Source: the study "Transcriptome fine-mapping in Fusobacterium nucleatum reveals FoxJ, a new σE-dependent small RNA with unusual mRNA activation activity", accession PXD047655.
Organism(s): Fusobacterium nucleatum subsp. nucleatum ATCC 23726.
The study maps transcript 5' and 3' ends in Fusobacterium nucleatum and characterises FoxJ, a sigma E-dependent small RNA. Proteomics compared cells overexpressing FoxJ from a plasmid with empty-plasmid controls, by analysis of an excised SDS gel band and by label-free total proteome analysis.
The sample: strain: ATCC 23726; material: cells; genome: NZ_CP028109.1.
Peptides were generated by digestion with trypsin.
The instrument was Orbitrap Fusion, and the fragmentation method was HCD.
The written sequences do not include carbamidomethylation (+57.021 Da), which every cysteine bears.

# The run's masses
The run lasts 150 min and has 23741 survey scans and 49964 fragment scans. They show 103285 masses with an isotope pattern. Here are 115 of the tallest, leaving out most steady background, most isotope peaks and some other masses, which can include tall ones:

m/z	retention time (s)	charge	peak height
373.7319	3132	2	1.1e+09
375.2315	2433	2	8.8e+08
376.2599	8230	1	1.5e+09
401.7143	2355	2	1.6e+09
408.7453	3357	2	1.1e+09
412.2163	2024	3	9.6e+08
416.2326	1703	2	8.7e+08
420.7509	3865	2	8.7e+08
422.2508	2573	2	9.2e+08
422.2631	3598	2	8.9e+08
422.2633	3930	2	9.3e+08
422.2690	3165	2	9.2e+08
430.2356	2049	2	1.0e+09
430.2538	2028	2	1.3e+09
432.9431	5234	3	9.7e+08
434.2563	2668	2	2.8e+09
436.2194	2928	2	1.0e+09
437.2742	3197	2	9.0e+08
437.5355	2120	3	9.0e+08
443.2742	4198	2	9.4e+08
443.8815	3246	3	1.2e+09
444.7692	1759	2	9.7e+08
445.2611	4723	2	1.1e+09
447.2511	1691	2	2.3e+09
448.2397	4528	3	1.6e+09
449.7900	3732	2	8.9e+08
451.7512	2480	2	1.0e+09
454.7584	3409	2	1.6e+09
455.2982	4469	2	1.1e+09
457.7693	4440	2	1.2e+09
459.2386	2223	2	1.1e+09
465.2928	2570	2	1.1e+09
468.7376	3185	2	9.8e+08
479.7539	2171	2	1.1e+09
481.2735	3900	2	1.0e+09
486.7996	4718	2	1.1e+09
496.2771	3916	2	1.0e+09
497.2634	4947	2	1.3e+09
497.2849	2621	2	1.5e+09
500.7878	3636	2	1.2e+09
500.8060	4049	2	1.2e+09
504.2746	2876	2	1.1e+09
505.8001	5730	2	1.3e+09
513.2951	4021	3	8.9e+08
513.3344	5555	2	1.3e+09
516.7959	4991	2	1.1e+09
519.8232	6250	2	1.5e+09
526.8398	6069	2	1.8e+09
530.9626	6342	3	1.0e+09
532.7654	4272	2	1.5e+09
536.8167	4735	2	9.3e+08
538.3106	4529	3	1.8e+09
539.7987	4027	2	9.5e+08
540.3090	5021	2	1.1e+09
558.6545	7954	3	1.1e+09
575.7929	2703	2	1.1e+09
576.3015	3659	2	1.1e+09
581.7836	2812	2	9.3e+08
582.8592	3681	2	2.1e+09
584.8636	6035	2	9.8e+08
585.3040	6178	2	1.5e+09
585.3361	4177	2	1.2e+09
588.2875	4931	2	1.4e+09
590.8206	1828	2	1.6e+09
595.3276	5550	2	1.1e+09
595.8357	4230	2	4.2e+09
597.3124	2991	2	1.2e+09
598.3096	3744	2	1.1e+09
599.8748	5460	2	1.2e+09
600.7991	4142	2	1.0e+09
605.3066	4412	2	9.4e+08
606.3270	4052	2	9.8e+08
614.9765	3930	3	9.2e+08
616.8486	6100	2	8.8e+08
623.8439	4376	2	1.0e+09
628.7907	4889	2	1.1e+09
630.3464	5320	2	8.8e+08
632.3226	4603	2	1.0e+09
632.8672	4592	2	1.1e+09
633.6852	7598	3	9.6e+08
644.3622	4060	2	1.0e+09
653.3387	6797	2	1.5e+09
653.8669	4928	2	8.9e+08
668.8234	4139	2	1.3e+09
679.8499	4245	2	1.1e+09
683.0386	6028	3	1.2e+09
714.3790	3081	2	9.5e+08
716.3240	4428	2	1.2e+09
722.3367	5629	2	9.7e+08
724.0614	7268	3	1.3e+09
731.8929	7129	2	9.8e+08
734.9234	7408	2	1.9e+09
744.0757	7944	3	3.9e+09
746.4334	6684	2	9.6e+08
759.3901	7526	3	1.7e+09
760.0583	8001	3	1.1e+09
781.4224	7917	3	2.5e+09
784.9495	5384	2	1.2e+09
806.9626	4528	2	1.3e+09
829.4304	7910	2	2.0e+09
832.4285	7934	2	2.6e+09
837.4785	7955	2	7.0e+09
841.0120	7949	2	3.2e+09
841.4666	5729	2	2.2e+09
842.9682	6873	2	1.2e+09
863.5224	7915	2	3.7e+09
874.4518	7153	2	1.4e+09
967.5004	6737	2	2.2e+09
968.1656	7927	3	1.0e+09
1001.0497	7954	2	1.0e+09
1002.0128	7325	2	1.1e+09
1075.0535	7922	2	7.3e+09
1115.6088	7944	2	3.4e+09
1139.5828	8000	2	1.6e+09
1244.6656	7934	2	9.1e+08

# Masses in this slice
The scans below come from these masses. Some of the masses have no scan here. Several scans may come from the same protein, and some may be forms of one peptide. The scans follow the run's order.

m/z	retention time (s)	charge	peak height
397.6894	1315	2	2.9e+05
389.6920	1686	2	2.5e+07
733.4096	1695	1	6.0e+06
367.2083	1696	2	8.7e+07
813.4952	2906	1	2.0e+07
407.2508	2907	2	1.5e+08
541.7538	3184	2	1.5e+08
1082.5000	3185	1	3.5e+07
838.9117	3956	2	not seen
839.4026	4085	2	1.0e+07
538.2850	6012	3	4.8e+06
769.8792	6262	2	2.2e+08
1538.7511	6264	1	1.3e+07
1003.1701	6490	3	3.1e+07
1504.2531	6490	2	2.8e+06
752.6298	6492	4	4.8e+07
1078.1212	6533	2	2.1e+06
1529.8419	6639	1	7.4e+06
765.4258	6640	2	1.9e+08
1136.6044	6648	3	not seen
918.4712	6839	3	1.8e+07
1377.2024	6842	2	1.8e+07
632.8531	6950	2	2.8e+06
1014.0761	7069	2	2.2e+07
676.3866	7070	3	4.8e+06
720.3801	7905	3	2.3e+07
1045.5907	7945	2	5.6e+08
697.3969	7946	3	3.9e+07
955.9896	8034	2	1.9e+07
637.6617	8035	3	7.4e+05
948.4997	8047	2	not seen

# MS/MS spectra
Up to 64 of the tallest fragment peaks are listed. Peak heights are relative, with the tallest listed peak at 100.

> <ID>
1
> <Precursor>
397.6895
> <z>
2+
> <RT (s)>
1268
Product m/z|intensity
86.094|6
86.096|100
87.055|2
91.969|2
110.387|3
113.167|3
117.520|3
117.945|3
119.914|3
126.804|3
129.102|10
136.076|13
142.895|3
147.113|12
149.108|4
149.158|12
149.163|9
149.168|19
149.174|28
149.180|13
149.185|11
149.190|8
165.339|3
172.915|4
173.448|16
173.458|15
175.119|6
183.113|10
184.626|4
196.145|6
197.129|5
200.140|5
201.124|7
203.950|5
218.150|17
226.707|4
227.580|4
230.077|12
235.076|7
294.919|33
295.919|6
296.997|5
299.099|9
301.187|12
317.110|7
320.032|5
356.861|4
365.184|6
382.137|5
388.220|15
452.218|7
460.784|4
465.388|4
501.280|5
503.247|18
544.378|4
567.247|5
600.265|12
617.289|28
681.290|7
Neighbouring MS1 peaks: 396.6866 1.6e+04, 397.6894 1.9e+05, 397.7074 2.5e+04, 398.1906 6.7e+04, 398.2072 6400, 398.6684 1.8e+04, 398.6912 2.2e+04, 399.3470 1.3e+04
Explained peaks:
147.113,y1 +K
218.150,y2 +A
365.184,y3 +M(+15.99)
452.218,y4 +S
567.247,y5 +D
681.290,y6 +N
129.102,y1-H2O
201.124,y2-NH3
301.187,y3-CH4SO
388.220,y4-CH4SO
503.247,y5-CH4SO
617.289,y6-CH4SO
200.140,a2
299.099,NDS-H2O internal
317.110,NDS internal
86.096,immonium L/I
87.055,immonium N
Leading candidate: INDSM(+15.99)AK
Posterior probability: 0.99
From: Nucleotide sugar dehydrogenase (wbtE, D5RFH2)

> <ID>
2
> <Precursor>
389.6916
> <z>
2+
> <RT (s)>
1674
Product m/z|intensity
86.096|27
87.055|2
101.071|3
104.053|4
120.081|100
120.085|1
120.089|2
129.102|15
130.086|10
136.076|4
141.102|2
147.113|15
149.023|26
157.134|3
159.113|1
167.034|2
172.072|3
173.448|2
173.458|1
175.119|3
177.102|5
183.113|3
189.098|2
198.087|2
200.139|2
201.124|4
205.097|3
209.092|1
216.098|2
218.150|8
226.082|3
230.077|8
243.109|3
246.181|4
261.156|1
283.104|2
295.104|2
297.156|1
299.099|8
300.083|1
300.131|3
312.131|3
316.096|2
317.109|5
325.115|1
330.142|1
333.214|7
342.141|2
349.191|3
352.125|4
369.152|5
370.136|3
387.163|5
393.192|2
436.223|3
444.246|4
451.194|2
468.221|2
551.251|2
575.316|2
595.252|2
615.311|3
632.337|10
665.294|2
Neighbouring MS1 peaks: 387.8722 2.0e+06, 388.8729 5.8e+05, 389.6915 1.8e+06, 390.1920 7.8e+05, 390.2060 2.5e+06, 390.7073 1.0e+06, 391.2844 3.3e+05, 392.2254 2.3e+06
Relative to scan 1, this peptide measures about 16.00 Da lighter. Shared peaks include that scan's y1 and y2. Shifted by that mass: scan 1's y3 to 349.191, y4 to 436.223, y5 to 551.251, y6 to 665.294.
Explained peaks:
147.113,y1 +K
218.150,y2 +A
349.191,y3 +M
436.223,y4 +S
551.251,y5 +D
665.294,y6 +N
129.102,y1-H2O
130.086,y1-NH3
201.124,y2-NH3
200.139,a2
299.099,NDS-H2O internal
317.109,NDS internal
86.096,immonium L/I
87.055,immonium N
104.053,immonium M
Leading candidate: INDSMAK
Posterior probability: 0.99
From: Nucleotide sugar dehydrogenase (wbtE, D5RFH2)

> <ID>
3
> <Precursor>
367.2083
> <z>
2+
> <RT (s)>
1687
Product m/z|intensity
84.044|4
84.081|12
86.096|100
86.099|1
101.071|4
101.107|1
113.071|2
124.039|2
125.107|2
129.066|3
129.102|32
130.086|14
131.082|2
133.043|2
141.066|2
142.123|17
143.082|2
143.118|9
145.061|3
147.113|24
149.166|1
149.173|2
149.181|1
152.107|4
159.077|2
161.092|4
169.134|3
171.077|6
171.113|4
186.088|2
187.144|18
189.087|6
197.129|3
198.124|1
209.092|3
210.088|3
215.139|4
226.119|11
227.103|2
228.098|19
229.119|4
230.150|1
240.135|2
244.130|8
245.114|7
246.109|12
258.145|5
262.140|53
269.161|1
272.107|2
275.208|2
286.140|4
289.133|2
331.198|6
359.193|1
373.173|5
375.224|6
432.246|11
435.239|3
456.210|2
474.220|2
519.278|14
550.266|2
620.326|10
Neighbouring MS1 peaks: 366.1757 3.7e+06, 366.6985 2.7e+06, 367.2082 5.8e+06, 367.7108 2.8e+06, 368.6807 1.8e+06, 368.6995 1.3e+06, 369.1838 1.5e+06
Explained peaks:
147.113,y1 +K
262.140,y2 +D
375.224,y3 +I
432.246,y4 +G
519.278,y5 +S
620.326,y6 +T
215.139,b2 +IT
359.193,b4 +SG
129.102,y1-H2O
130.086,y1-NH3
244.130,y2-H2O
245.114,y2-NH3
197.129,b2-H2O
187.144,a2
331.198,a4
143.118,GI-CO internal
145.061,SG internal
161.092,TS-CO internal
171.077,TS-H2O internal
171.113,GI internal
189.087,TS internal
228.098,TSG-H2O internal
229.119,ID internal
240.135,SGI-H2O internal
246.109,TSG internal
258.145,SGI internal
286.140,GID internal
373.173,SGID internal
84.081,immonium K-NH3
86.096,immonium L/I
101.107,immonium K
Leading candidate: ITSGIDK
Posterior probability: 0.99
From: Nucleotide sugar dehydrogenase (wbtE, D5RFH2)

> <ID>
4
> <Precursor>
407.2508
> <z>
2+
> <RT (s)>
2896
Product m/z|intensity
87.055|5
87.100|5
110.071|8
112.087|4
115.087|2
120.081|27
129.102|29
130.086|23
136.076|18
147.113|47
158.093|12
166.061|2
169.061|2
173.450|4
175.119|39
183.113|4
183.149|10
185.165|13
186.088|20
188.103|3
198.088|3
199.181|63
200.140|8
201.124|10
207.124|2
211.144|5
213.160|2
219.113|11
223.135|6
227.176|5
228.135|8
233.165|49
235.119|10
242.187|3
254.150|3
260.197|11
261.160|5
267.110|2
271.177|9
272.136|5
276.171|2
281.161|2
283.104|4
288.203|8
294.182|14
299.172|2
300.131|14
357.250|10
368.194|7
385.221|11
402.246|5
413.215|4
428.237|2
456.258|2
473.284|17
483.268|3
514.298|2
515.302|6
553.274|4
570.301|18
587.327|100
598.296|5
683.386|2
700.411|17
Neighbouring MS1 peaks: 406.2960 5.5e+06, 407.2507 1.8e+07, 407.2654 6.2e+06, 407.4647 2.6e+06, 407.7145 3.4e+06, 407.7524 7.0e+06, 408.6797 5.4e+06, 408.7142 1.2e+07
Explained peaks:
175.119,y1 +R
288.203,y2 +I
402.246,y3 +N
473.284,y4 +A
587.327,y5 +N
700.411,y6 +I
227.176,b2 +LI
158.093,y1-NH3
271.177,y2-NH3
385.221,y3-NH3
456.258,y4-NH3
570.301,y5-NH3
683.386,y6-NH3
199.181,a2
186.088,NA internal
200.140,IN-CO internal
228.135,IN internal
299.172,INA internal
300.131,NAN internal
413.215,INAN internal
87.055,immonium N
112.087,immonium R-NH3
Leading candidate: LINANIR
Posterior probability: 0.99
From: Nucleotide sugar dehydrogenase (wbtE, D5RFH2)

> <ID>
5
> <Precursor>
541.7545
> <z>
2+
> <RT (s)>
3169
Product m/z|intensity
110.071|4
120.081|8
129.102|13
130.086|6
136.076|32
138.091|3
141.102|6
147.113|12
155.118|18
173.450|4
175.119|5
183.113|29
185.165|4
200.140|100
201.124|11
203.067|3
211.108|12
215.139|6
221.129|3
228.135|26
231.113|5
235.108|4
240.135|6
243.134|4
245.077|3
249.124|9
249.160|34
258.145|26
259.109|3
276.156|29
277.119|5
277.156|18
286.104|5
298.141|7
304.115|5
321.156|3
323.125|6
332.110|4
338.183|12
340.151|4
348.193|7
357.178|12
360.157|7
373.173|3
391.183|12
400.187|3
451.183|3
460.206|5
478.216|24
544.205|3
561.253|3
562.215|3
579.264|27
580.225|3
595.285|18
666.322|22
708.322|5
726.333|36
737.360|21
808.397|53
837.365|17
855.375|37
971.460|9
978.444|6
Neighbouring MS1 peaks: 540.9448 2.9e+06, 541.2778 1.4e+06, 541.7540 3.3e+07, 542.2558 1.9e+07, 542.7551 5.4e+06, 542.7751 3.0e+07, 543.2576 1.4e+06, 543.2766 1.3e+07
Explained peaks:
147.113,y1 +K
276.156,y2 +E
391.183,y3 +D
478.216,y4 +S
579.264,y5 +T
726.333,y6 +F
855.375,y7 +E
228.135,b2 +NL
357.178,b3 +E
129.102,y1-H2O
130.086,y1-NH3
258.145,y2-H2O
373.173,y3-H2O
460.206,y4-H2O
561.253,y5-H2O
708.322,y6-H2O
837.365,y7-H2O
211.108,b2-NH3
340.151,b3-NH3
200.140,a2
203.067,SD internal
215.139,LE-CO internal
221.129,FT-CO internal
231.113,FT-H2O internal
243.134,LE internal
245.077,DE internal
249.124,FT internal
259.109,EF-H2O internal
277.119,EF internal
286.104,TSD-H2O internal
304.115,TSD internal
332.110,SDE internal
451.183,FTSD internal
120.081,immonium F
Leading candidate: NLEFTSDEK
Posterior probability: 0.99
From: Nucleotide sugar dehydrogenase (wbtE, D5RFH2)

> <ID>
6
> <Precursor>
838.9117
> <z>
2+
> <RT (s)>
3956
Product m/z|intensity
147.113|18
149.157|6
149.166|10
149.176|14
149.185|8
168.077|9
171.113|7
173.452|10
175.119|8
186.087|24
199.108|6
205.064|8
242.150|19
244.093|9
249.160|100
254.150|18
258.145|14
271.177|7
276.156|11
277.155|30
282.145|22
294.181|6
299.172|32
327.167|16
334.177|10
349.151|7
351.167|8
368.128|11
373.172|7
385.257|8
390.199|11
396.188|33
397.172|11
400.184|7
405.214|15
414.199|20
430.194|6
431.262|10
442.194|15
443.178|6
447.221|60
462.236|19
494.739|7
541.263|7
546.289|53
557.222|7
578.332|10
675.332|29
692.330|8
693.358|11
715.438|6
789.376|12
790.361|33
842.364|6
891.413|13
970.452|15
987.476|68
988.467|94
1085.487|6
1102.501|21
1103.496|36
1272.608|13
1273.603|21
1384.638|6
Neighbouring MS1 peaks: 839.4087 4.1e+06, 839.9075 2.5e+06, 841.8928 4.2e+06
Explained peaks:
147.113,y1 +K
276.156,y2 +E
390.199,y3 +N
447.221,y4 +G
546.289,y5 +V
675.332,y6 +E
789.376,y7 +N
987.476,y9 +PT
1102.501,y10 +D
1272.608,y12 +GI
277.155,b2 +YL
405.214,b3 +Q
462.236,b4 +G
258.145,y2-H2O
373.172,y3-NH3
430.194,y4-NH3
970.452,y9-NH3
692.330,y13-NH3++
1384.638,b13-NH3
249.160,a2
171.113,GI internal
186.087,QG internal
199.108,PT internal
242.150,LQ internal
244.093,NE internal
299.172,LQG internal
400.184,NEVG internal
414.199,QGID internal
442.194,PTNE internal
541.263,PTNEV internal
Leading candidate: YLQGIDPTNEVGNEK
Posterior probability: 0.99
From: Nucleotide sugar dehydrogenase (wbtE, D5RFH2)

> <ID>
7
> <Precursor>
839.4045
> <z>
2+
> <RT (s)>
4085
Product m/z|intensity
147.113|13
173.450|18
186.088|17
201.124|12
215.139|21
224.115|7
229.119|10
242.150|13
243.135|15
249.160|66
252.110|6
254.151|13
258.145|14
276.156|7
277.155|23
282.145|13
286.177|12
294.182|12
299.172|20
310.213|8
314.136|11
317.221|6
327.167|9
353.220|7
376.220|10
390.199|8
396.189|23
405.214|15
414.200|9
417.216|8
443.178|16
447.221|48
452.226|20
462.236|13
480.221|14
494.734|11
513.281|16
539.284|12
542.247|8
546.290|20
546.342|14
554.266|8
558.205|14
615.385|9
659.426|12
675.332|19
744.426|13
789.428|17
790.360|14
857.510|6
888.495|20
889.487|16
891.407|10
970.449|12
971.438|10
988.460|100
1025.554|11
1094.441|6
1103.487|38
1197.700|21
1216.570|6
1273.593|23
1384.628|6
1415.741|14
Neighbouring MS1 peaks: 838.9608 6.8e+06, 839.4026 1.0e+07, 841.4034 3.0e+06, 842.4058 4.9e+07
Compared with scan 6, this peptide measures about 0.99 Da heavier. Shared peaks include scan 6's b3, b4, y1, y2, y3, y4, y5 and y6. Moved by the same mass: that scan's y7 to 790.360, y9 to 988.460, y10 to 1103.487, y12 to 1273.593.
Explained peaks:
147.113,y1 +K
276.156,y2 +E
390.199,y3 +N
447.221,y4 +G
546.290,y5 +V
675.332,y6 +E
790.360,y7 +N(+0.98)
891.407,y8 +T
988.460,y9 +P
494.734,y9++
1103.487,y10 +D
1216.570,y11 +I
1273.593,y12 +G
277.155,b2 +YL
405.214,b3 +Q
462.236,b4 +G
258.145,y2-H2O
970.449,y9-H2O
971.438,y9-NH3
249.160,a2
186.088,QG internal
201.124,ID-CO internal
229.119,ID internal
242.150,LQ internal
299.172,LQG internal
314.136,DPT internal
414.200,QGID internal
443.178,PTN(+0.98)E internal
542.247,PTN(+0.98)EV internal
Leading candidate: YLQGIDPTN(+0.98)EVGNEK
Posterior probability: 0.99
From: Nucleotide sugar dehydrogenase (wbtE, D5RFH2)

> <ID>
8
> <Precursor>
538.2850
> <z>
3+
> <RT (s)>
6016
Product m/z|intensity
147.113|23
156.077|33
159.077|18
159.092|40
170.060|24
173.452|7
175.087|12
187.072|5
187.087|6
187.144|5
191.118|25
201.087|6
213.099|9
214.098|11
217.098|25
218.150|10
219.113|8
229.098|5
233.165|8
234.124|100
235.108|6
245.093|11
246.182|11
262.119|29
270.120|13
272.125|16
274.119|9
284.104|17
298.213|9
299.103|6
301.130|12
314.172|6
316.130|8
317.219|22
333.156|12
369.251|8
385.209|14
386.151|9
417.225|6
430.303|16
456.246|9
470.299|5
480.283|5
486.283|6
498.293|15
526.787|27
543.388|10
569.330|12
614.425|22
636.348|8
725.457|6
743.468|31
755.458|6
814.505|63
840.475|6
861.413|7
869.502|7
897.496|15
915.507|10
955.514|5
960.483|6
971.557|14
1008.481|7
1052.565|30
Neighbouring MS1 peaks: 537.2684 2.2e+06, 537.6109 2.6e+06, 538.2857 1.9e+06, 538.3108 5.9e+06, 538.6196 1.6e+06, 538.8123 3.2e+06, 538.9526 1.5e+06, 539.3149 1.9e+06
Explained peaks:
156.077,y1 +H
213.099,y2 +G
270.120,y3 +G
636.348,y7
955.514,y9 +YR
1052.565,y10 +P
526.787,y10++
301.130,b2 +WN
284.104,b2-NH3
960.483,b7-NH3
417.225,PYR internal
159.092,immonium W
Leading candidate: WNFLPYRPGLVGGH
Posterior probability: 0.99
From: Nucleotide sugar dehydrogenase (wbtE, D5RFH2)

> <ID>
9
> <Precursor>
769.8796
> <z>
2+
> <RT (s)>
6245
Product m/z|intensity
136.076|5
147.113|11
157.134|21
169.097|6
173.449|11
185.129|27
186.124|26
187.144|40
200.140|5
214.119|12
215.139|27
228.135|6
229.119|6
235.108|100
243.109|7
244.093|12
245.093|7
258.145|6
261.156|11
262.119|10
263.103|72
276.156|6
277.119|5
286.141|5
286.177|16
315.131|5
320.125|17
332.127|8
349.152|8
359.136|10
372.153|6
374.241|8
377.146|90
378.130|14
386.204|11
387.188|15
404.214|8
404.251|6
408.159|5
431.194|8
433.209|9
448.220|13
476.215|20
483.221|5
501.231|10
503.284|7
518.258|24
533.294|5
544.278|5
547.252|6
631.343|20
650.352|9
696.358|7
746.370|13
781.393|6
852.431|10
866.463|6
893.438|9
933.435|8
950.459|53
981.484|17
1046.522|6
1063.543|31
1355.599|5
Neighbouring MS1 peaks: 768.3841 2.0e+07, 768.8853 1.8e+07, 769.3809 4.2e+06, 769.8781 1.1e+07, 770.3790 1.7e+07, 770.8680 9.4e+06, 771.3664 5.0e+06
Explained peaks:
147.113,y1 +K
276.156,y2 +E
404.214,y3 +Q
518.258,y4 +N
631.343,y5 +L
746.370,y6 +D
893.438,y7 +F
950.459,y8 +G
1063.543,y9 +I
263.103,b2 +DF
377.146,b3 +N
476.215,b4 +V
258.145,y2-H2O
386.204,y3-H2O
387.188,y3-NH3
501.231,y4-NH3
933.435,y8-NH3
1046.522,y9-NH3
245.093,b2-H2O
359.136,b3-H2O
235.108,a2
349.152,a3
448.220,a4
186.124,NV-CO internal
200.140,LN-CO internal
214.119,NV internal
228.135,LN internal
229.119,DL internal
243.109,NQ internal
262.119,FN internal
320.125,GFD internal
372.153,NQE internal
433.209,IGFD internal
Leading candidate: DFNVIGFDLNQEK
Posterior probability: 0.99
From: Nucleotide sugar dehydrogenase (wbtE, D5RFH2)

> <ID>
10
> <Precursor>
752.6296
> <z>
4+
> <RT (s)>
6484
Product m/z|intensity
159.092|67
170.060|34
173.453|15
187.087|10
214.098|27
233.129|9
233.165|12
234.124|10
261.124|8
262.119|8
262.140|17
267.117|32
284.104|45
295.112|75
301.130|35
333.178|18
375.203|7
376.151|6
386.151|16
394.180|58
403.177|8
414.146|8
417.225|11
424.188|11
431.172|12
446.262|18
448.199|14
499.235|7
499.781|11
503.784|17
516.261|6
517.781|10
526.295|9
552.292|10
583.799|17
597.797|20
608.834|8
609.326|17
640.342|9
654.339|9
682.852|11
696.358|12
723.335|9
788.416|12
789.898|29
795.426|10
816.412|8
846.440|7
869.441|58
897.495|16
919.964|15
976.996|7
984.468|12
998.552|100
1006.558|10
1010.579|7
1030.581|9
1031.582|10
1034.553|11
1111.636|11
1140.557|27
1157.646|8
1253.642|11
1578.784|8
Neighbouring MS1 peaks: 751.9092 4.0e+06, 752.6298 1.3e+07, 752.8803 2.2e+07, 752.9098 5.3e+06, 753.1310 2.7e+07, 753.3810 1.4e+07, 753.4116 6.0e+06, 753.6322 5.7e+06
Explained peaks:
262.140,y2 +DK
333.178,y3 +A
446.262,y4 +L
609.326,y5 +Y
869.441,y7 +PY
984.468,y8 +D
1140.557,y10 +GV
1253.642,y11 +I
816.412,y22+++
301.130,b2 +WN
448.199,b3 +F
284.104,b2-NH3
431.172,b3-NH3
375.203,NFL internal
376.151,DPY internal
417.225,PYR internal
424.188,PYY internal
723.335,PYYLAD internal
159.092,immonium W
Leading candidate: WNFLPYRPGLVGGHCIGVDPYYLADK
Posterior probability: 0.90
From: Nucleotide sugar dehydrogenase (wbtE, D5RFH2)
Looks chimeric with: MYVIPLGGLEEVGK/2 at m/z 752.91, with b2 295.112, b3 394.180, y8 788.416, y10 998.552, y11 1111.636

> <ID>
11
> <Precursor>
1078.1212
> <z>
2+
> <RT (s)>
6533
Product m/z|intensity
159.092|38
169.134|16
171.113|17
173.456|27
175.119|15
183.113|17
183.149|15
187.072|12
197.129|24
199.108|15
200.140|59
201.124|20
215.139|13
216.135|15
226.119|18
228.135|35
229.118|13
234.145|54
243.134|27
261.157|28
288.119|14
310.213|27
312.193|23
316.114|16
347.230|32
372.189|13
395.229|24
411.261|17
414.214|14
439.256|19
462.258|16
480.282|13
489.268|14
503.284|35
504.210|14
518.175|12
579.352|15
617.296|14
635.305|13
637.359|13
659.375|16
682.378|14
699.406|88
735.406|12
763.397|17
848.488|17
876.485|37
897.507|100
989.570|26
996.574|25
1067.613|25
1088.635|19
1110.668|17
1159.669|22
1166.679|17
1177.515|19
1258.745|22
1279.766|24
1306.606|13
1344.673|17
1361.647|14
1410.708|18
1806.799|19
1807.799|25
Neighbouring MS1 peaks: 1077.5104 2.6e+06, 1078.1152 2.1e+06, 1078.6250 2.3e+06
Explained peaks:
261.157,y2 +NK
503.284,y4 +LE
699.406,y6 +PV
897.507,y8 +PT
996.574,y9 +V
1067.613,y10 +A
1166.679,y11 +V
1279.766,y12 +I
763.397,b7
876.485,b8 +I
989.570,b9 +I
1088.635,b10 +V
1159.669,b11 +A
1258.745,b12 +V
372.189,y3-H2O
682.378,y6-NH3
312.193,b3-NH3
735.406,a7
848.488,a8
288.119,SEA internal
310.213,PVL internal
395.229,VPTP internal
411.261,TPVL internal
439.256,PVLE internal
637.359,PTPVLE internal
Leading candidate: KISEASFIIVAVPTPVLENK
Posterior probability: 0.90
From: Nucleotide sugar dehydrogenase (wbtE, D5RFH2)
Looks chimeric with: NLWTDIRDEAFSNEDLSK/2 at m/z 1077.01, with b2 228.135, y2 234.145, y3 347.230, b3 414.214, y4 462.258, b11 1361.647, b15 1806.799

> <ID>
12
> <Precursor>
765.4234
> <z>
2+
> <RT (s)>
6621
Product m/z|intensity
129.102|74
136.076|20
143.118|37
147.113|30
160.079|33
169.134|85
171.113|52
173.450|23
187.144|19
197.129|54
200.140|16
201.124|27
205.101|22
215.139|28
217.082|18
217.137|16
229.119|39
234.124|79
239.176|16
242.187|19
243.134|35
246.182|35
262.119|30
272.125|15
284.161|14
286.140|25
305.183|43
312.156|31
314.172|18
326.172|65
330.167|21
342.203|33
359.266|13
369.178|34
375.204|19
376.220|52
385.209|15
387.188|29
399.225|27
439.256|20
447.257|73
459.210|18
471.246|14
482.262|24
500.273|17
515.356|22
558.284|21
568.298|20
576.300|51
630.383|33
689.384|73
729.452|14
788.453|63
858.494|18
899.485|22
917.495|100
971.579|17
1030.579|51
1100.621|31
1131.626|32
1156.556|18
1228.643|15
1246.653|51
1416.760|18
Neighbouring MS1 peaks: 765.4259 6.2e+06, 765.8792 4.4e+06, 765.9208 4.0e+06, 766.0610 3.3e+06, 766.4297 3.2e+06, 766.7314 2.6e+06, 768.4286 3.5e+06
Explained peaks:
147.113,y1 +K
305.183,y3 +GT
376.220,y4 +A
447.257,y5 +A
576.300,y6 +E
689.384,y7 +L
788.453,y8 +V
917.495,y9 +E
1030.579,y10 +L
1131.626,y11 +T
1246.653,y12 +D
1416.760,y14 +GI
171.113,b2 +IG
399.225,b4 +ID
500.273,b5 +T
129.102,y1-H2O
558.284,y6-H2O
899.485,y9-H2O
1228.643,y12-H2O
482.262,b5-H2O
143.118,a2
187.144,TL-CO internal
197.129,TL-H2O internal
201.124,ID-CO internal
215.139,TL internal
217.082,DT internal
229.119,ID internal
243.134,LE internal
272.125,EAA internal
286.140,GID internal
312.156,IDT-H2O internal
314.172,LEA internal
330.167,IDT internal
342.203,LEV internal
385.209,LEAA internal
387.188,GIDT internal
459.210,DTLE internal
471.246,EVLE internal
Leading candidate: IGIDTLEVLEAAGTK
Posterior probability: 0.95
Runners-up: LGIDTLEVLEAAGTK, 0.05
The sequence fits with Ile and with Leu.
From: Nucleotide sugar dehydrogenase (wbtE, D5RFH2)
Looks chimeric with: MTPVEIEVDGVLKV/2 at m/z 764.92, with y2 246.182, y3 359.266, y5 515.356, y6 630.383, y7 729.452, y8 858.494, y9 971.579, y10 1100.621

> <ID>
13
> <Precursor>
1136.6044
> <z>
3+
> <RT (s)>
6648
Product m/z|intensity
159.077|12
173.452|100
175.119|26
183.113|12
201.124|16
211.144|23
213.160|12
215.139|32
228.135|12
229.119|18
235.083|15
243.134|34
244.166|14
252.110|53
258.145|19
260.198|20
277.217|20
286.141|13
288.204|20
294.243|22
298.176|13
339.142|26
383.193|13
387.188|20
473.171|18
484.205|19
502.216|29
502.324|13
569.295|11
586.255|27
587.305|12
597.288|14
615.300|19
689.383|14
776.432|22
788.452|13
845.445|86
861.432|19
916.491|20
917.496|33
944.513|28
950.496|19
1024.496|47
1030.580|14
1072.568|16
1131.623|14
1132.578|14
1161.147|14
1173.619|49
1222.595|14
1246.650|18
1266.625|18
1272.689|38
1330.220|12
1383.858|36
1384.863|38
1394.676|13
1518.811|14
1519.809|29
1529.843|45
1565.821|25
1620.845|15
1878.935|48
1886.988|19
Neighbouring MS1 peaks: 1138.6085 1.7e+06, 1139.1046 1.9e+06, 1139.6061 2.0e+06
Explained peaks:
689.383,y7
788.452,y8 +V
917.496,y9 +E
1030.580,y10 +L
1131.623,y11 +T
1246.650,y12 +D
1529.843,y15 +IGI
229.119,b2 +DI
201.124,a2
Leading candidate: DINIAFINELAMIFDRIGIDTLEVLEAAGTK at M+2
Posterior probability: 0.55
Runners-up: DIN(+0.98)IAFINELAMIFDRIGIDTLEVLEAAGTK at M+1, 0.20; DINIAFIN(+0.98)ELAMIFDRIGIDTLEVLEAAGTK at M+1, 0.15
A deamidated peptide is hard to tell from a heavier isotope of the unmodified one.
From: Nucleotide sugar dehydrogenase (wbtE, D5RFH2)

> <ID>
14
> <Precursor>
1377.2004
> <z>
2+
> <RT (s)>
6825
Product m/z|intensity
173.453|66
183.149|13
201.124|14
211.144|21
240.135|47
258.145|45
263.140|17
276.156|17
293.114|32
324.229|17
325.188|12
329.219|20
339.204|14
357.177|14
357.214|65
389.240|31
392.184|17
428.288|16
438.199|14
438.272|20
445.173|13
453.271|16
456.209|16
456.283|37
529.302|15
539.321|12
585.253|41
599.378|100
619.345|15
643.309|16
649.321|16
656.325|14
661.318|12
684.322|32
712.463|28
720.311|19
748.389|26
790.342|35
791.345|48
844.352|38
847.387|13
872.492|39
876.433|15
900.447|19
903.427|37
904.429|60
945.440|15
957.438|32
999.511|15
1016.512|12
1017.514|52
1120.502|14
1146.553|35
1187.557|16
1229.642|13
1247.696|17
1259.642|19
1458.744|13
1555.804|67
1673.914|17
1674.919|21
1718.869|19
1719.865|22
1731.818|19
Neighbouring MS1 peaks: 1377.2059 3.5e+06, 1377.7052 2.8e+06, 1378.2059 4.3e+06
Explained peaks:
276.156,y2 +EK
389.240,y3 +L
599.378,y5 +PI
712.463,y6 +L
872.492,y7 +C
1229.642,y10 +EEV
1458.744,y13 +GAT
1555.804,y14 +P
1718.869,y15 +Y
258.145,b3 +GSI
357.214,b4 +V
456.283,b5 +V
619.345,b6 +Y
748.389,b7 +E
240.135,b3-H2O
339.204,b4-H2O
438.272,b5-H2O
329.219,a4
428.288,a5
324.229,LPI internal
392.184,VYE internal
453.271,PILE internal
456.209,PGATE internal
585.253,PGATEE internal
1719.865,y15 M+1
Leading candidate: GSIVVYESTVYPGATEEVCLPILEK
Posterior probability: 0.99
From: Nucleotide sugar dehydrogenase (wbtE, D5RFH2)

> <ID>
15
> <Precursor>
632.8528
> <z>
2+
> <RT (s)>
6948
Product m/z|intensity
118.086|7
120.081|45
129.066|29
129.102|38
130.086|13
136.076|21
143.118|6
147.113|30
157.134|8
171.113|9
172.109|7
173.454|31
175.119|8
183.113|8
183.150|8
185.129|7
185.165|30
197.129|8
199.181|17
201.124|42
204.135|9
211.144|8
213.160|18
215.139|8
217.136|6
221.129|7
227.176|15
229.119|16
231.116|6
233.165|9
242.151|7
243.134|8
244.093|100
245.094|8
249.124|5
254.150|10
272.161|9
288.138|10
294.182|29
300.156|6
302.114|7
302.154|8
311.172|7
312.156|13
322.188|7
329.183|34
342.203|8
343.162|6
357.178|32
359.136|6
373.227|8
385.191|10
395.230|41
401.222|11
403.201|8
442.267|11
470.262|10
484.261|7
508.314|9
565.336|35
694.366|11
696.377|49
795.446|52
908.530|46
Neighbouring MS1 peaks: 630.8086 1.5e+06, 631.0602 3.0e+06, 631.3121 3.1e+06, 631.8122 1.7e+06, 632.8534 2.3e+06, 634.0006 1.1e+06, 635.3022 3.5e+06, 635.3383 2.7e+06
Explained peaks:
147.113,y1 +K
294.182,y2 +F
395.230,y3 +T
508.314,y4 +L
565.336,y5 +G
696.377,y6 +M
795.446,y7 +V
908.530,y8 +L
129.066,b2 +GA
244.093,b3 +D
357.178,b4 +I
470.262,b5 +L
129.102,y1-H2O
130.086,y1-NH3
329.183,a4
442.267,a5
143.118,GL-CO internal
171.113,GL internal
185.165,LV-CO internal
197.129,LT-H2O internal
199.181,IL-CO internal
201.124,DI-CO internal
213.160,LV internal
215.139,LT internal
221.129,TF-CO internal
227.176,IL internal
229.119,DI internal
231.116,VM internal
249.124,TF internal
254.150,GLT-H2O internal
272.161,GLT internal
288.138,VMG internal
300.156,ADI internal
302.154,MGL internal
342.203,DIL internal
401.222,LVMG internal
403.201,MGLT internal
120.081,immonium F
245.094,b3 M+1
Leading candidate: GADILVMGLTFK
Posterior probability: 0.99
From: Nucleotide sugar dehydrogenase (wbtE, D5RFH2)

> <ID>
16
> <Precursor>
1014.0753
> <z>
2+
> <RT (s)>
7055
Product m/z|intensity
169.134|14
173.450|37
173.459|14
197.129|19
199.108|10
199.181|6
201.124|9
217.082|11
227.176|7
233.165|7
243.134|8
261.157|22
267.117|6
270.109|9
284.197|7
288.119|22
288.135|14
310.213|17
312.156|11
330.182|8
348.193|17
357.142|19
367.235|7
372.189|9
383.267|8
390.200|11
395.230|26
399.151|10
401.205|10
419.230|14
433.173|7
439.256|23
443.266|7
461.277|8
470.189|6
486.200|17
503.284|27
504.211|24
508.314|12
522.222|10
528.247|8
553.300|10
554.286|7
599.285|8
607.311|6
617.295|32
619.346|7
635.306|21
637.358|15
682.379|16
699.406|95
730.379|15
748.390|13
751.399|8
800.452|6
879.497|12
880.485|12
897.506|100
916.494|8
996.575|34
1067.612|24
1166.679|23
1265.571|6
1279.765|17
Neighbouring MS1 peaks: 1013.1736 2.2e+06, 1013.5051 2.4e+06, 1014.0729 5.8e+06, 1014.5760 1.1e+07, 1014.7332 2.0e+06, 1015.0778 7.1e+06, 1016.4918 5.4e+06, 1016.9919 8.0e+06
Relative to scan 11, the neutral mass is about 128.09 Da lighter. The peaks in common include scan 11's y2, y4, y6, y8, y9, y10, y11 and y12. Moved by the same mass: scan 11's b7 to 635.306 (b6 here), b8 to 748.390 (b7 here).
Explained peaks:
261.157,y2 +NK
390.200,y3 +E
503.284,y4 +L
699.406,y6 +PV
800.452,y7 +T
897.506,y8 +P
996.575,y9 +V
1067.612,y10 +A
1166.679,y11 +V
1279.765,y12 +I
201.124,b2 +IS
401.205,b4 +EA
635.306,b6 +SF
748.390,b7 +I
372.189,y3-H2O
682.379,y6-NH3
879.497,y8-H2O
880.485,y8-NH3
312.156,b3-H2O
617.295,b6-H2O
730.379,b7-H2O
607.311,a6
169.134,VP-CO internal
197.129,VP internal
199.108,PT internal
199.181,II-CO internal
217.082,SE internal
227.176,II internal
243.134,LE internal
270.109,SEA-H2O internal
284.197,IVA internal
288.119,SEA internal
310.213,PVL internal
330.182,SFI-H2O internal
348.193,SFI internal
367.235,VAVP internal
383.267,IVAV internal
395.230,VPTP internal
419.230,ASFI internal
439.256,PVLE internal
461.277,SFII internal
508.314,PTPVL internal
553.300,PVLEN internal
637.358,PTPVLE internal
Leading candidate: ISEASFIIVAVPTPVLENK
Posterior probability: 0.99
From: Nucleotide sugar dehydrogenase (wbtE, D5RFH2)

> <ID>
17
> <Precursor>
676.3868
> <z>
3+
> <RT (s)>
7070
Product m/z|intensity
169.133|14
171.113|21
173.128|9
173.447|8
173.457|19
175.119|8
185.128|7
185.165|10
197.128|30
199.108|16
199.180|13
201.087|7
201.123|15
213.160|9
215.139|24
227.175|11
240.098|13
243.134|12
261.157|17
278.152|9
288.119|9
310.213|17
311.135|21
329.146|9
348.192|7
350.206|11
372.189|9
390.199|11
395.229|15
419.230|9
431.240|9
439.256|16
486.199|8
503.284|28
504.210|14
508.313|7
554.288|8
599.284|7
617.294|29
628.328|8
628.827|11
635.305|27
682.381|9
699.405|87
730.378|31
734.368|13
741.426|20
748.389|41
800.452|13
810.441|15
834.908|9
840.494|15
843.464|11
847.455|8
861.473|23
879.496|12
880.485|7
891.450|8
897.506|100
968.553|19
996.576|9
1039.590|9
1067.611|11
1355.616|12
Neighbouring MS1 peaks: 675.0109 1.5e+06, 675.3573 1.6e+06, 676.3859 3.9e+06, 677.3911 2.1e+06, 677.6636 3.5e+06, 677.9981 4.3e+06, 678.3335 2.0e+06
Same neutral mass as scan 16, in a different charge state and at about the same time. The peaks in common include scan 16's y2, y3, y4, y6, y7, y8, y9 and y10.
Explained peaks:
261.157,y2 +NK
390.199,y3 +E
503.284,y4 +L
699.405,y6 +PV
350.206,y6++
800.452,y7 +T
897.506,y8 +P
996.576,y9 +V
1067.611,y10 +A
201.123,b2 +IS
635.305,b6
748.389,b7 +I
861.473,b8 +I
372.189,y3-H2O
682.381,y6-NH3
879.496,y8-H2O
880.485,y8-NH3
840.494,y16-H2O++
617.294,b6-H2O
730.378,b7-H2O
843.464,b8-H2O
173.128,a2
169.133,VP-CO internal
171.113,VA internal
185.165,IV-CO internal
197.128,VP internal
199.108,PT internal
199.180,II-CO internal
201.087,EA internal
213.160,IV internal
215.139,LE-CO internal
227.175,II internal
243.134,LE internal
288.119,SEA internal
310.213,PVL internal
348.192,SFI internal
395.229,VPTP internal
419.230,ASFI internal
439.256,PVLE internal
508.313,PTPVL internal
Leading candidate: ISEASFIIVAVPTPVLENK
Posterior probability: 0.99
From: Nucleotide sugar dehydrogenase (wbtE, D5RFH2)

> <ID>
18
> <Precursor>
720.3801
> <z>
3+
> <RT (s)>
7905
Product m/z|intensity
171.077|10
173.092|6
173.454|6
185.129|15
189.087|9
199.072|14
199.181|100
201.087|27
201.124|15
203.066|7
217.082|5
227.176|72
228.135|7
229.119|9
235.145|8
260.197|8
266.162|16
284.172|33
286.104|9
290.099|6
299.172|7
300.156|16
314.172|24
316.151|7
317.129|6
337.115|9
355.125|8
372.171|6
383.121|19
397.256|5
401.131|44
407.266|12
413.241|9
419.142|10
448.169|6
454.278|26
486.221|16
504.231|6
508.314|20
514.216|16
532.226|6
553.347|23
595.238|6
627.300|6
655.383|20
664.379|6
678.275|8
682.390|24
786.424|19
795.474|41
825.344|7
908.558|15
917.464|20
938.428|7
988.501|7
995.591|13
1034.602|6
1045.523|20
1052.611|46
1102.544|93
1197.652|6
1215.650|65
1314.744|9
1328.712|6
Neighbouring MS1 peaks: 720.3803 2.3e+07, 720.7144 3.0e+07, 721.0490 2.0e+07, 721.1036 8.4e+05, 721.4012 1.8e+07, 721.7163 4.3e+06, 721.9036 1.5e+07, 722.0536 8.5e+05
Explained peaks:
284.172,y2 +HK
397.256,y3 +I
454.278,y4 +G
553.347,y5 +V
682.390,y6 +E
795.474,y7 +I
908.558,y8 +I
995.591,y9 +S
1052.611,y10 +G
1314.744,y12 +VY
217.082,b2 +ES
419.142,b4 +SD
532.226,b5 +I
266.162,y2-H2O
664.379,y6-H2O
1034.602,y10-H2O
199.072,b2-H2O
286.104,b3-H2O
401.131,b4-H2O
514.216,b5-H2O
627.300,b6-H2O
189.087,a2
504.231,a5
290.099,SSD internal
300.156,AEV internal
314.172,IAE internal
316.151,SDI internal
413.241,DIIA internal
Leading candidate: ESSDIIAEVYGSIIEVGIHK
Posterior probability: 0.99
From: Nucleotide sugar dehydrogenase (wbtE, D5RFH2)

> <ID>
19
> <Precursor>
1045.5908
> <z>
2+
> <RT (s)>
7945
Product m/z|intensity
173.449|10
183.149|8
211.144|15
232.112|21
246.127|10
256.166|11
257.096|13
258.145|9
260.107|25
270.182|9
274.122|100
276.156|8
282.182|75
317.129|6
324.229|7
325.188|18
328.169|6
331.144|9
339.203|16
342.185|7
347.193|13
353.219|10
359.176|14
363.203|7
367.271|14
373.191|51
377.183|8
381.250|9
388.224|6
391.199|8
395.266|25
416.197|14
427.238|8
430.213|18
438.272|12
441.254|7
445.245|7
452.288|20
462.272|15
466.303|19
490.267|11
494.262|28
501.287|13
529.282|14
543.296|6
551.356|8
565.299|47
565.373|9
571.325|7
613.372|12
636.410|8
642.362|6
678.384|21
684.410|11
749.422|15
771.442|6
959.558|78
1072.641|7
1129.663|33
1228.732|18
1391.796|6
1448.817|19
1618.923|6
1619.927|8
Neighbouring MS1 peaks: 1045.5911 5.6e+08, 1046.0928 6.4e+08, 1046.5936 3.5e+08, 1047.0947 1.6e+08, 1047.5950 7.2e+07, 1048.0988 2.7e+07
Explained peaks:
276.156,y2 +EK
347.193,y3 +A
494.262,y4 +F
565.299,y5 +A
678.384,y6 +I
749.422,y7 +A
959.558,y9 +PL
1072.641,y10 +L
1129.663,y11 +G
1228.732,y12 +V
1391.796,y13 +Y
1448.817,y14 +G
1618.923,y16 +GL
274.122,b2 +IC
373.191,b3 +V
529.282,b5 +VG
642.362,b6 +L
258.145,y2-H2O
246.127,a2
501.287,a5
183.149,LP-CO internal
211.144,LP internal
232.112,CV-CO internal
256.166,VVG internal
260.107,CV internal
270.182,VGL internal
282.182,PLA internal
324.229,LPL internal
359.176,CVV internal
377.183,GYVG internal
381.250,GLPL internal
391.199,GLGY internal
395.266,LPLA internal
416.197,CVVG internal
466.303,PLAIA internal
613.372,PLAIAF internal
1619.927,y16 M+1
Leading candidate: ICVVGLGYVGLPLAIAFAEK
Posterior probability: 0.99
From: Nucleotide sugar dehydrogenase (wbtE, D5RFH2)

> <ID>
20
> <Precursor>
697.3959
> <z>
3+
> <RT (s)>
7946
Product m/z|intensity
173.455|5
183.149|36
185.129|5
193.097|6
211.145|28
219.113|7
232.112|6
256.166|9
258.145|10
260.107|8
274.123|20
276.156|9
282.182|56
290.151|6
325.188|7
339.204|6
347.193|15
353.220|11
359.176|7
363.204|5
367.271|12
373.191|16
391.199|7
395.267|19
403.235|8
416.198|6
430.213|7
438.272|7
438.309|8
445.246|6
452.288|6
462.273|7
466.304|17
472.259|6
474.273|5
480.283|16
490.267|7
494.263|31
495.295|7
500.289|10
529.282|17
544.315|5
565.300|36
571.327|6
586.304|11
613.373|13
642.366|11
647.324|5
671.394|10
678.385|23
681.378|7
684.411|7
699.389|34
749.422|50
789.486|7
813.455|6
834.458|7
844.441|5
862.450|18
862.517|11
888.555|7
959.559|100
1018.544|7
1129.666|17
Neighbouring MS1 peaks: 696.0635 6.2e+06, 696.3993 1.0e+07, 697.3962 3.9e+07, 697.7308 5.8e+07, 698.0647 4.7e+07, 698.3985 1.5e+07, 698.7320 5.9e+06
The same neutral mass as scan 19, in a different charge state and at about the same time. Shared peaks include scan 19's y2, y3, y4, y5, y6, y7, y9 and y11.
Explained peaks:
276.156,y2 +EK
347.193,y3 +A
494.263,y4 +F
565.300,y5 +A
678.385,y6 +I
749.422,y7 +A
959.559,y9 +PL
480.283,y9++
1129.666,y11 +GL
274.123,b2 +IC
373.191,b3 +V
472.259,b4 +V
529.282,b5 +G
642.366,b6 +L
699.389,b7 +G
862.450,b8 +Y
1018.544,b10 +VG
258.145,y2-H2O
681.378,b7-H2O
844.441,b8-H2O
671.394,a7
834.458,a8
183.149,LP-CO internal
185.129,LA internal
211.145,LP internal
219.113,AF internal
232.112,CV-CO internal
256.166,VVG internal
260.107,CV internal
282.182,PLA internal
290.151,AFA internal
359.176,CVV internal
391.199,GLGY internal
395.267,LPLA internal
403.235,AIAF internal
416.198,CVVG internal
466.304,PLAIA internal
613.373,PLAIAF internal
Leading candidate: ICVVGLGYVGLPLAIAFAEK
Posterior probability: 0.99
From: Nucleotide sugar dehydrogenase (wbtE, D5RFH2)

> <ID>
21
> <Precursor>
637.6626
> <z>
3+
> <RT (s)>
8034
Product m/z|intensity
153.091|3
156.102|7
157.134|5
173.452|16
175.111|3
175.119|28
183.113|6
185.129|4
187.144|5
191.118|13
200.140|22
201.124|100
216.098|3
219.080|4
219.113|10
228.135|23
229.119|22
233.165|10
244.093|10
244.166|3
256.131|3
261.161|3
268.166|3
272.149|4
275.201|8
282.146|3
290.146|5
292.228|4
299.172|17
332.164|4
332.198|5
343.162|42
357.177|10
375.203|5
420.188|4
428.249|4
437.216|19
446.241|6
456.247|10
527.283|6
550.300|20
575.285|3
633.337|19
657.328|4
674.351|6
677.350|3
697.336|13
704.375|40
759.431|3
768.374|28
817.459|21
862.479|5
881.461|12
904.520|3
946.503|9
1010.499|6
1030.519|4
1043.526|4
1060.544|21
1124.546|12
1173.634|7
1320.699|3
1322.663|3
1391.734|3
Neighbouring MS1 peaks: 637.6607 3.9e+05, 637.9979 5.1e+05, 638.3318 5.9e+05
Explained peaks:
175.119,y1 +R
290.146,y2 +D
437.216,y3 +F
219.113,y3++
550.300,y4 +I
697.336,y5 +M(+15.99)
768.374,y6 +A
881.461,y7 +L
1010.499,y8 +E
1124.546,y9 +N
229.119,b2 +DI
343.162,b3 +N
456.247,b4 +I
527.283,b5 +A
674.351,b6 +F
1030.519,b9 +INE
420.188,y3-NH3
633.337,y5-CH4SO
704.375,y6-CH4SO
817.459,y7-CH4SO
946.503,y8-CH4SO
1060.544,y9-CH4SO
1173.634,y10-CH4SO
1320.699,y11-CH4SO
1391.734,y12-CH4SO
657.328,b6-NH3
201.124,a2
428.249,a4
157.134,IA-CO internal
185.129,IA internal
200.140,IN-CO internal
216.098,NE-CO internal
219.080,AM(+15.99) internal
228.135,IN internal
233.165,FI-CO internal
244.093,NE internal
261.161,FI internal
299.172,NIA internal
332.164,LAM(+15.99) internal
332.198,IAF internal
357.177,INE internal
375.203,FIN internal
446.241,NIAF internal
Leading candidate: DINIAFINELAM(+15.99)IFDR
Posterior probability: 0.99
From: Nucleotide sugar dehydrogenase (wbtE, D5RFH2)

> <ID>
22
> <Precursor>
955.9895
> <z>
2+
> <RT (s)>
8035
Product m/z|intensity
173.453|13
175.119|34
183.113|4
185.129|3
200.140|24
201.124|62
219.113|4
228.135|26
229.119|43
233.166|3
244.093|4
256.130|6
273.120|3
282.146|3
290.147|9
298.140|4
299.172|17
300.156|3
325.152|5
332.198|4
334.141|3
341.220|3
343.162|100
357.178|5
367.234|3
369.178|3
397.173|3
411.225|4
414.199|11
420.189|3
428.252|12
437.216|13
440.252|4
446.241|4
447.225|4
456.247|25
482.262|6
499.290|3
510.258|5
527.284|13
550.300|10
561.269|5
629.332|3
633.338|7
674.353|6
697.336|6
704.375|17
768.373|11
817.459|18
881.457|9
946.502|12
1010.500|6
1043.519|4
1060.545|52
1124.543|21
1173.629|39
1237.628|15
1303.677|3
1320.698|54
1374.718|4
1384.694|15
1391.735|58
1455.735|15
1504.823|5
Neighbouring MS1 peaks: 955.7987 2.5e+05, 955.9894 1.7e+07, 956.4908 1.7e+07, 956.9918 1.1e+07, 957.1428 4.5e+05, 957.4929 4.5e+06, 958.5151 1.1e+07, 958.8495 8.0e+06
The same neutral mass as scan 21, in a different charge state and at about the same time. The peaks in common include scan 21's y2, y3, y4, y5, y6, y7, y8 and y9.
Explained peaks:
175.119,y1 +R
290.147,y2 +D
437.216,y3 +F
550.300,y4 +I
697.336,y5 +M(+15.99)
768.373,y6 +A
881.457,y7 +L
1010.500,y8 +E
1124.543,y9 +N
1237.628,y10 +I
1384.694,y11 +F
1455.735,y12 +A
229.119,b2 +DI
343.162,b3 +N
456.247,b4 +I
527.284,b5 +A
674.353,b6 +F
273.120,y2-NH3
420.189,y3-NH3
633.338,y5-CH4SO
704.375,y6-CH4SO
817.459,y7-CH4SO
946.502,y8-CH4SO
1060.545,y9-CH4SO
1173.629,y10-CH4SO
1320.698,y11-CH4SO
1391.735,y12-CH4SO
1504.823,y13-CH4SO
325.152,b3-H2O
510.258,b5-NH3
201.124,a2
428.252,a4
499.290,a5
185.129,IA internal
200.140,IN-CO internal
219.113,AF internal
228.135,IN internal
244.093,NE internal
299.172,NIA internal
332.198,IAF internal
341.220,INI internal
357.178,INE internal
446.241,NIAF internal
Leading candidate: DINIAFINELAM(+15.99)IFDR
Posterior probability: 0.99
From: Nucleotide sugar dehydrogenase (wbtE, D5RFH2)

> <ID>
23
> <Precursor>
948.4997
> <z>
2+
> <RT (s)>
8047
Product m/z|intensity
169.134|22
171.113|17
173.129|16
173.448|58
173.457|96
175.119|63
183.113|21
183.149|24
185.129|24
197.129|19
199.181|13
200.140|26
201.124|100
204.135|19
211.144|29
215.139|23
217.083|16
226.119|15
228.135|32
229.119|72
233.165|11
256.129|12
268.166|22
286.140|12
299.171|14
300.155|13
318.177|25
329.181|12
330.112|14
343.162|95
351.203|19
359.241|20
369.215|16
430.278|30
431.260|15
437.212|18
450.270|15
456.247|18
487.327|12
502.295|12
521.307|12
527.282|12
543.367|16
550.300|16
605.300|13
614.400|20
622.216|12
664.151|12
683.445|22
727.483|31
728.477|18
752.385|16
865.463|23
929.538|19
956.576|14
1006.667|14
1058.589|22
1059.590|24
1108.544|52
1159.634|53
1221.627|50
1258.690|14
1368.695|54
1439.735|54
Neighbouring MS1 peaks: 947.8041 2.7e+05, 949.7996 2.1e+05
Explained peaks:
175.119,y1 +R
437.212,y3 +FD
550.300,y4 +I
752.385,y6 +AM
865.463,y7 +L
1108.544,y9 +NE
1221.627,y10 +I
1368.695,y11 +F
1439.735,y12 +A
229.119,b2 +DI
343.162,b3 +N
456.247,b4 +I
527.282,b5 +A
201.124,a2
299.171,NIA internal
Leading candidate: DINIAFINELAMIFDR at M+1
Posterior probability: 0.90
From: Nucleotide sugar dehydrogenase (wbtE, D5RFH2)

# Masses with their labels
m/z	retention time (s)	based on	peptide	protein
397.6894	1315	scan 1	INDSM(+15.99)AK	wbtE
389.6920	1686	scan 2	INDSMAK	wbtE
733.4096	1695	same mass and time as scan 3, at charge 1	ITSGIDK	wbtE
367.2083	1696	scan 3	ITSGIDK	wbtE
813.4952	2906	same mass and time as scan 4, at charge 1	LINANIR	wbtE
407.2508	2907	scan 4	LINANIR	wbtE
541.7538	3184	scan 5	NLEFTSDEK	wbtE
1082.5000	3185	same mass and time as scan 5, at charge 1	NLEFTSDEK	wbtE
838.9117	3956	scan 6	YLQGIDPTNEVGNEK	wbtE
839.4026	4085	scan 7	YLQGIDPTN(+0.98)EVGNEK	wbtE
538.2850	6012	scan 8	WNFLPYRPGLVGGH	wbtE
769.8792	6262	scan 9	DFNVIGFDLNQEK	wbtE
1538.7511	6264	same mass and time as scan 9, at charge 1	DFNVIGFDLNQEK	wbtE
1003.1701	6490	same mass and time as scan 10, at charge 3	WNFLPYRPGLVGGHCIGVDPYYLADK	wbtE
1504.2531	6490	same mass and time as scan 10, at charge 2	WNFLPYRPGLVGGHCIGVDPYYLADK	wbtE
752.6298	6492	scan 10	WNFLPYRPGLVGGHCIGVDPYYLADK	wbtE
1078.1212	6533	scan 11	KISEASFIIVAVPTPVLENK	wbtE
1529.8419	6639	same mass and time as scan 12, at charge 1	IGIDTLEVLEAAGTK	wbtE
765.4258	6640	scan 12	IGIDTLEVLEAAGTK	wbtE
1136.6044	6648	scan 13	DINIAFINELAMIFDRIGIDTLEVLEAAGTK at M+2 (uncertain)	wbtE
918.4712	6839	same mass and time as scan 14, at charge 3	GSIVVYESTVYPGATEEVCLPILEK	wbtE
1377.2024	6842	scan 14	GSIVVYESTVYPGATEEVCLPILEK	wbtE
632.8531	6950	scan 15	GADILVMGLTFK	wbtE
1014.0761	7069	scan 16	ISEASFIIVAVPTPVLENK	wbtE
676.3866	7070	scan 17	ISEASFIIVAVPTPVLENK	wbtE
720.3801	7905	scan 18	ESSDIIAEVYGSIIEVGIHK	wbtE
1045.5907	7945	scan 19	ICVVGLGYVGLPLAIAFAEK	wbtE
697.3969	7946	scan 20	ICVVGLGYVGLPLAIAFAEK	wbtE
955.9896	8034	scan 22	DINIAFINELAM(+15.99)IFDR	wbtE
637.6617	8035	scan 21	DINIAFINELAM(+15.99)IFDR	wbtE
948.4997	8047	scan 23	DINIAFINELAMIFDR at M+1	wbtE

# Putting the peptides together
- Scans 1, 2, 3, 4, 5, 6, 7, 8, 9, 10, 11, 12, 13, 14, 15, 16, 17, 18, 19, 20, 21, 22 and 23: 17 peptides of Nucleotide sugar dehydrogenase (wbtE, D5RFH2). These scans cover residues 7-39, 43-57, 63-91, 112-136, 170-196, 215-271, 288-294, 304-310 and 313-324 of its 432 residues.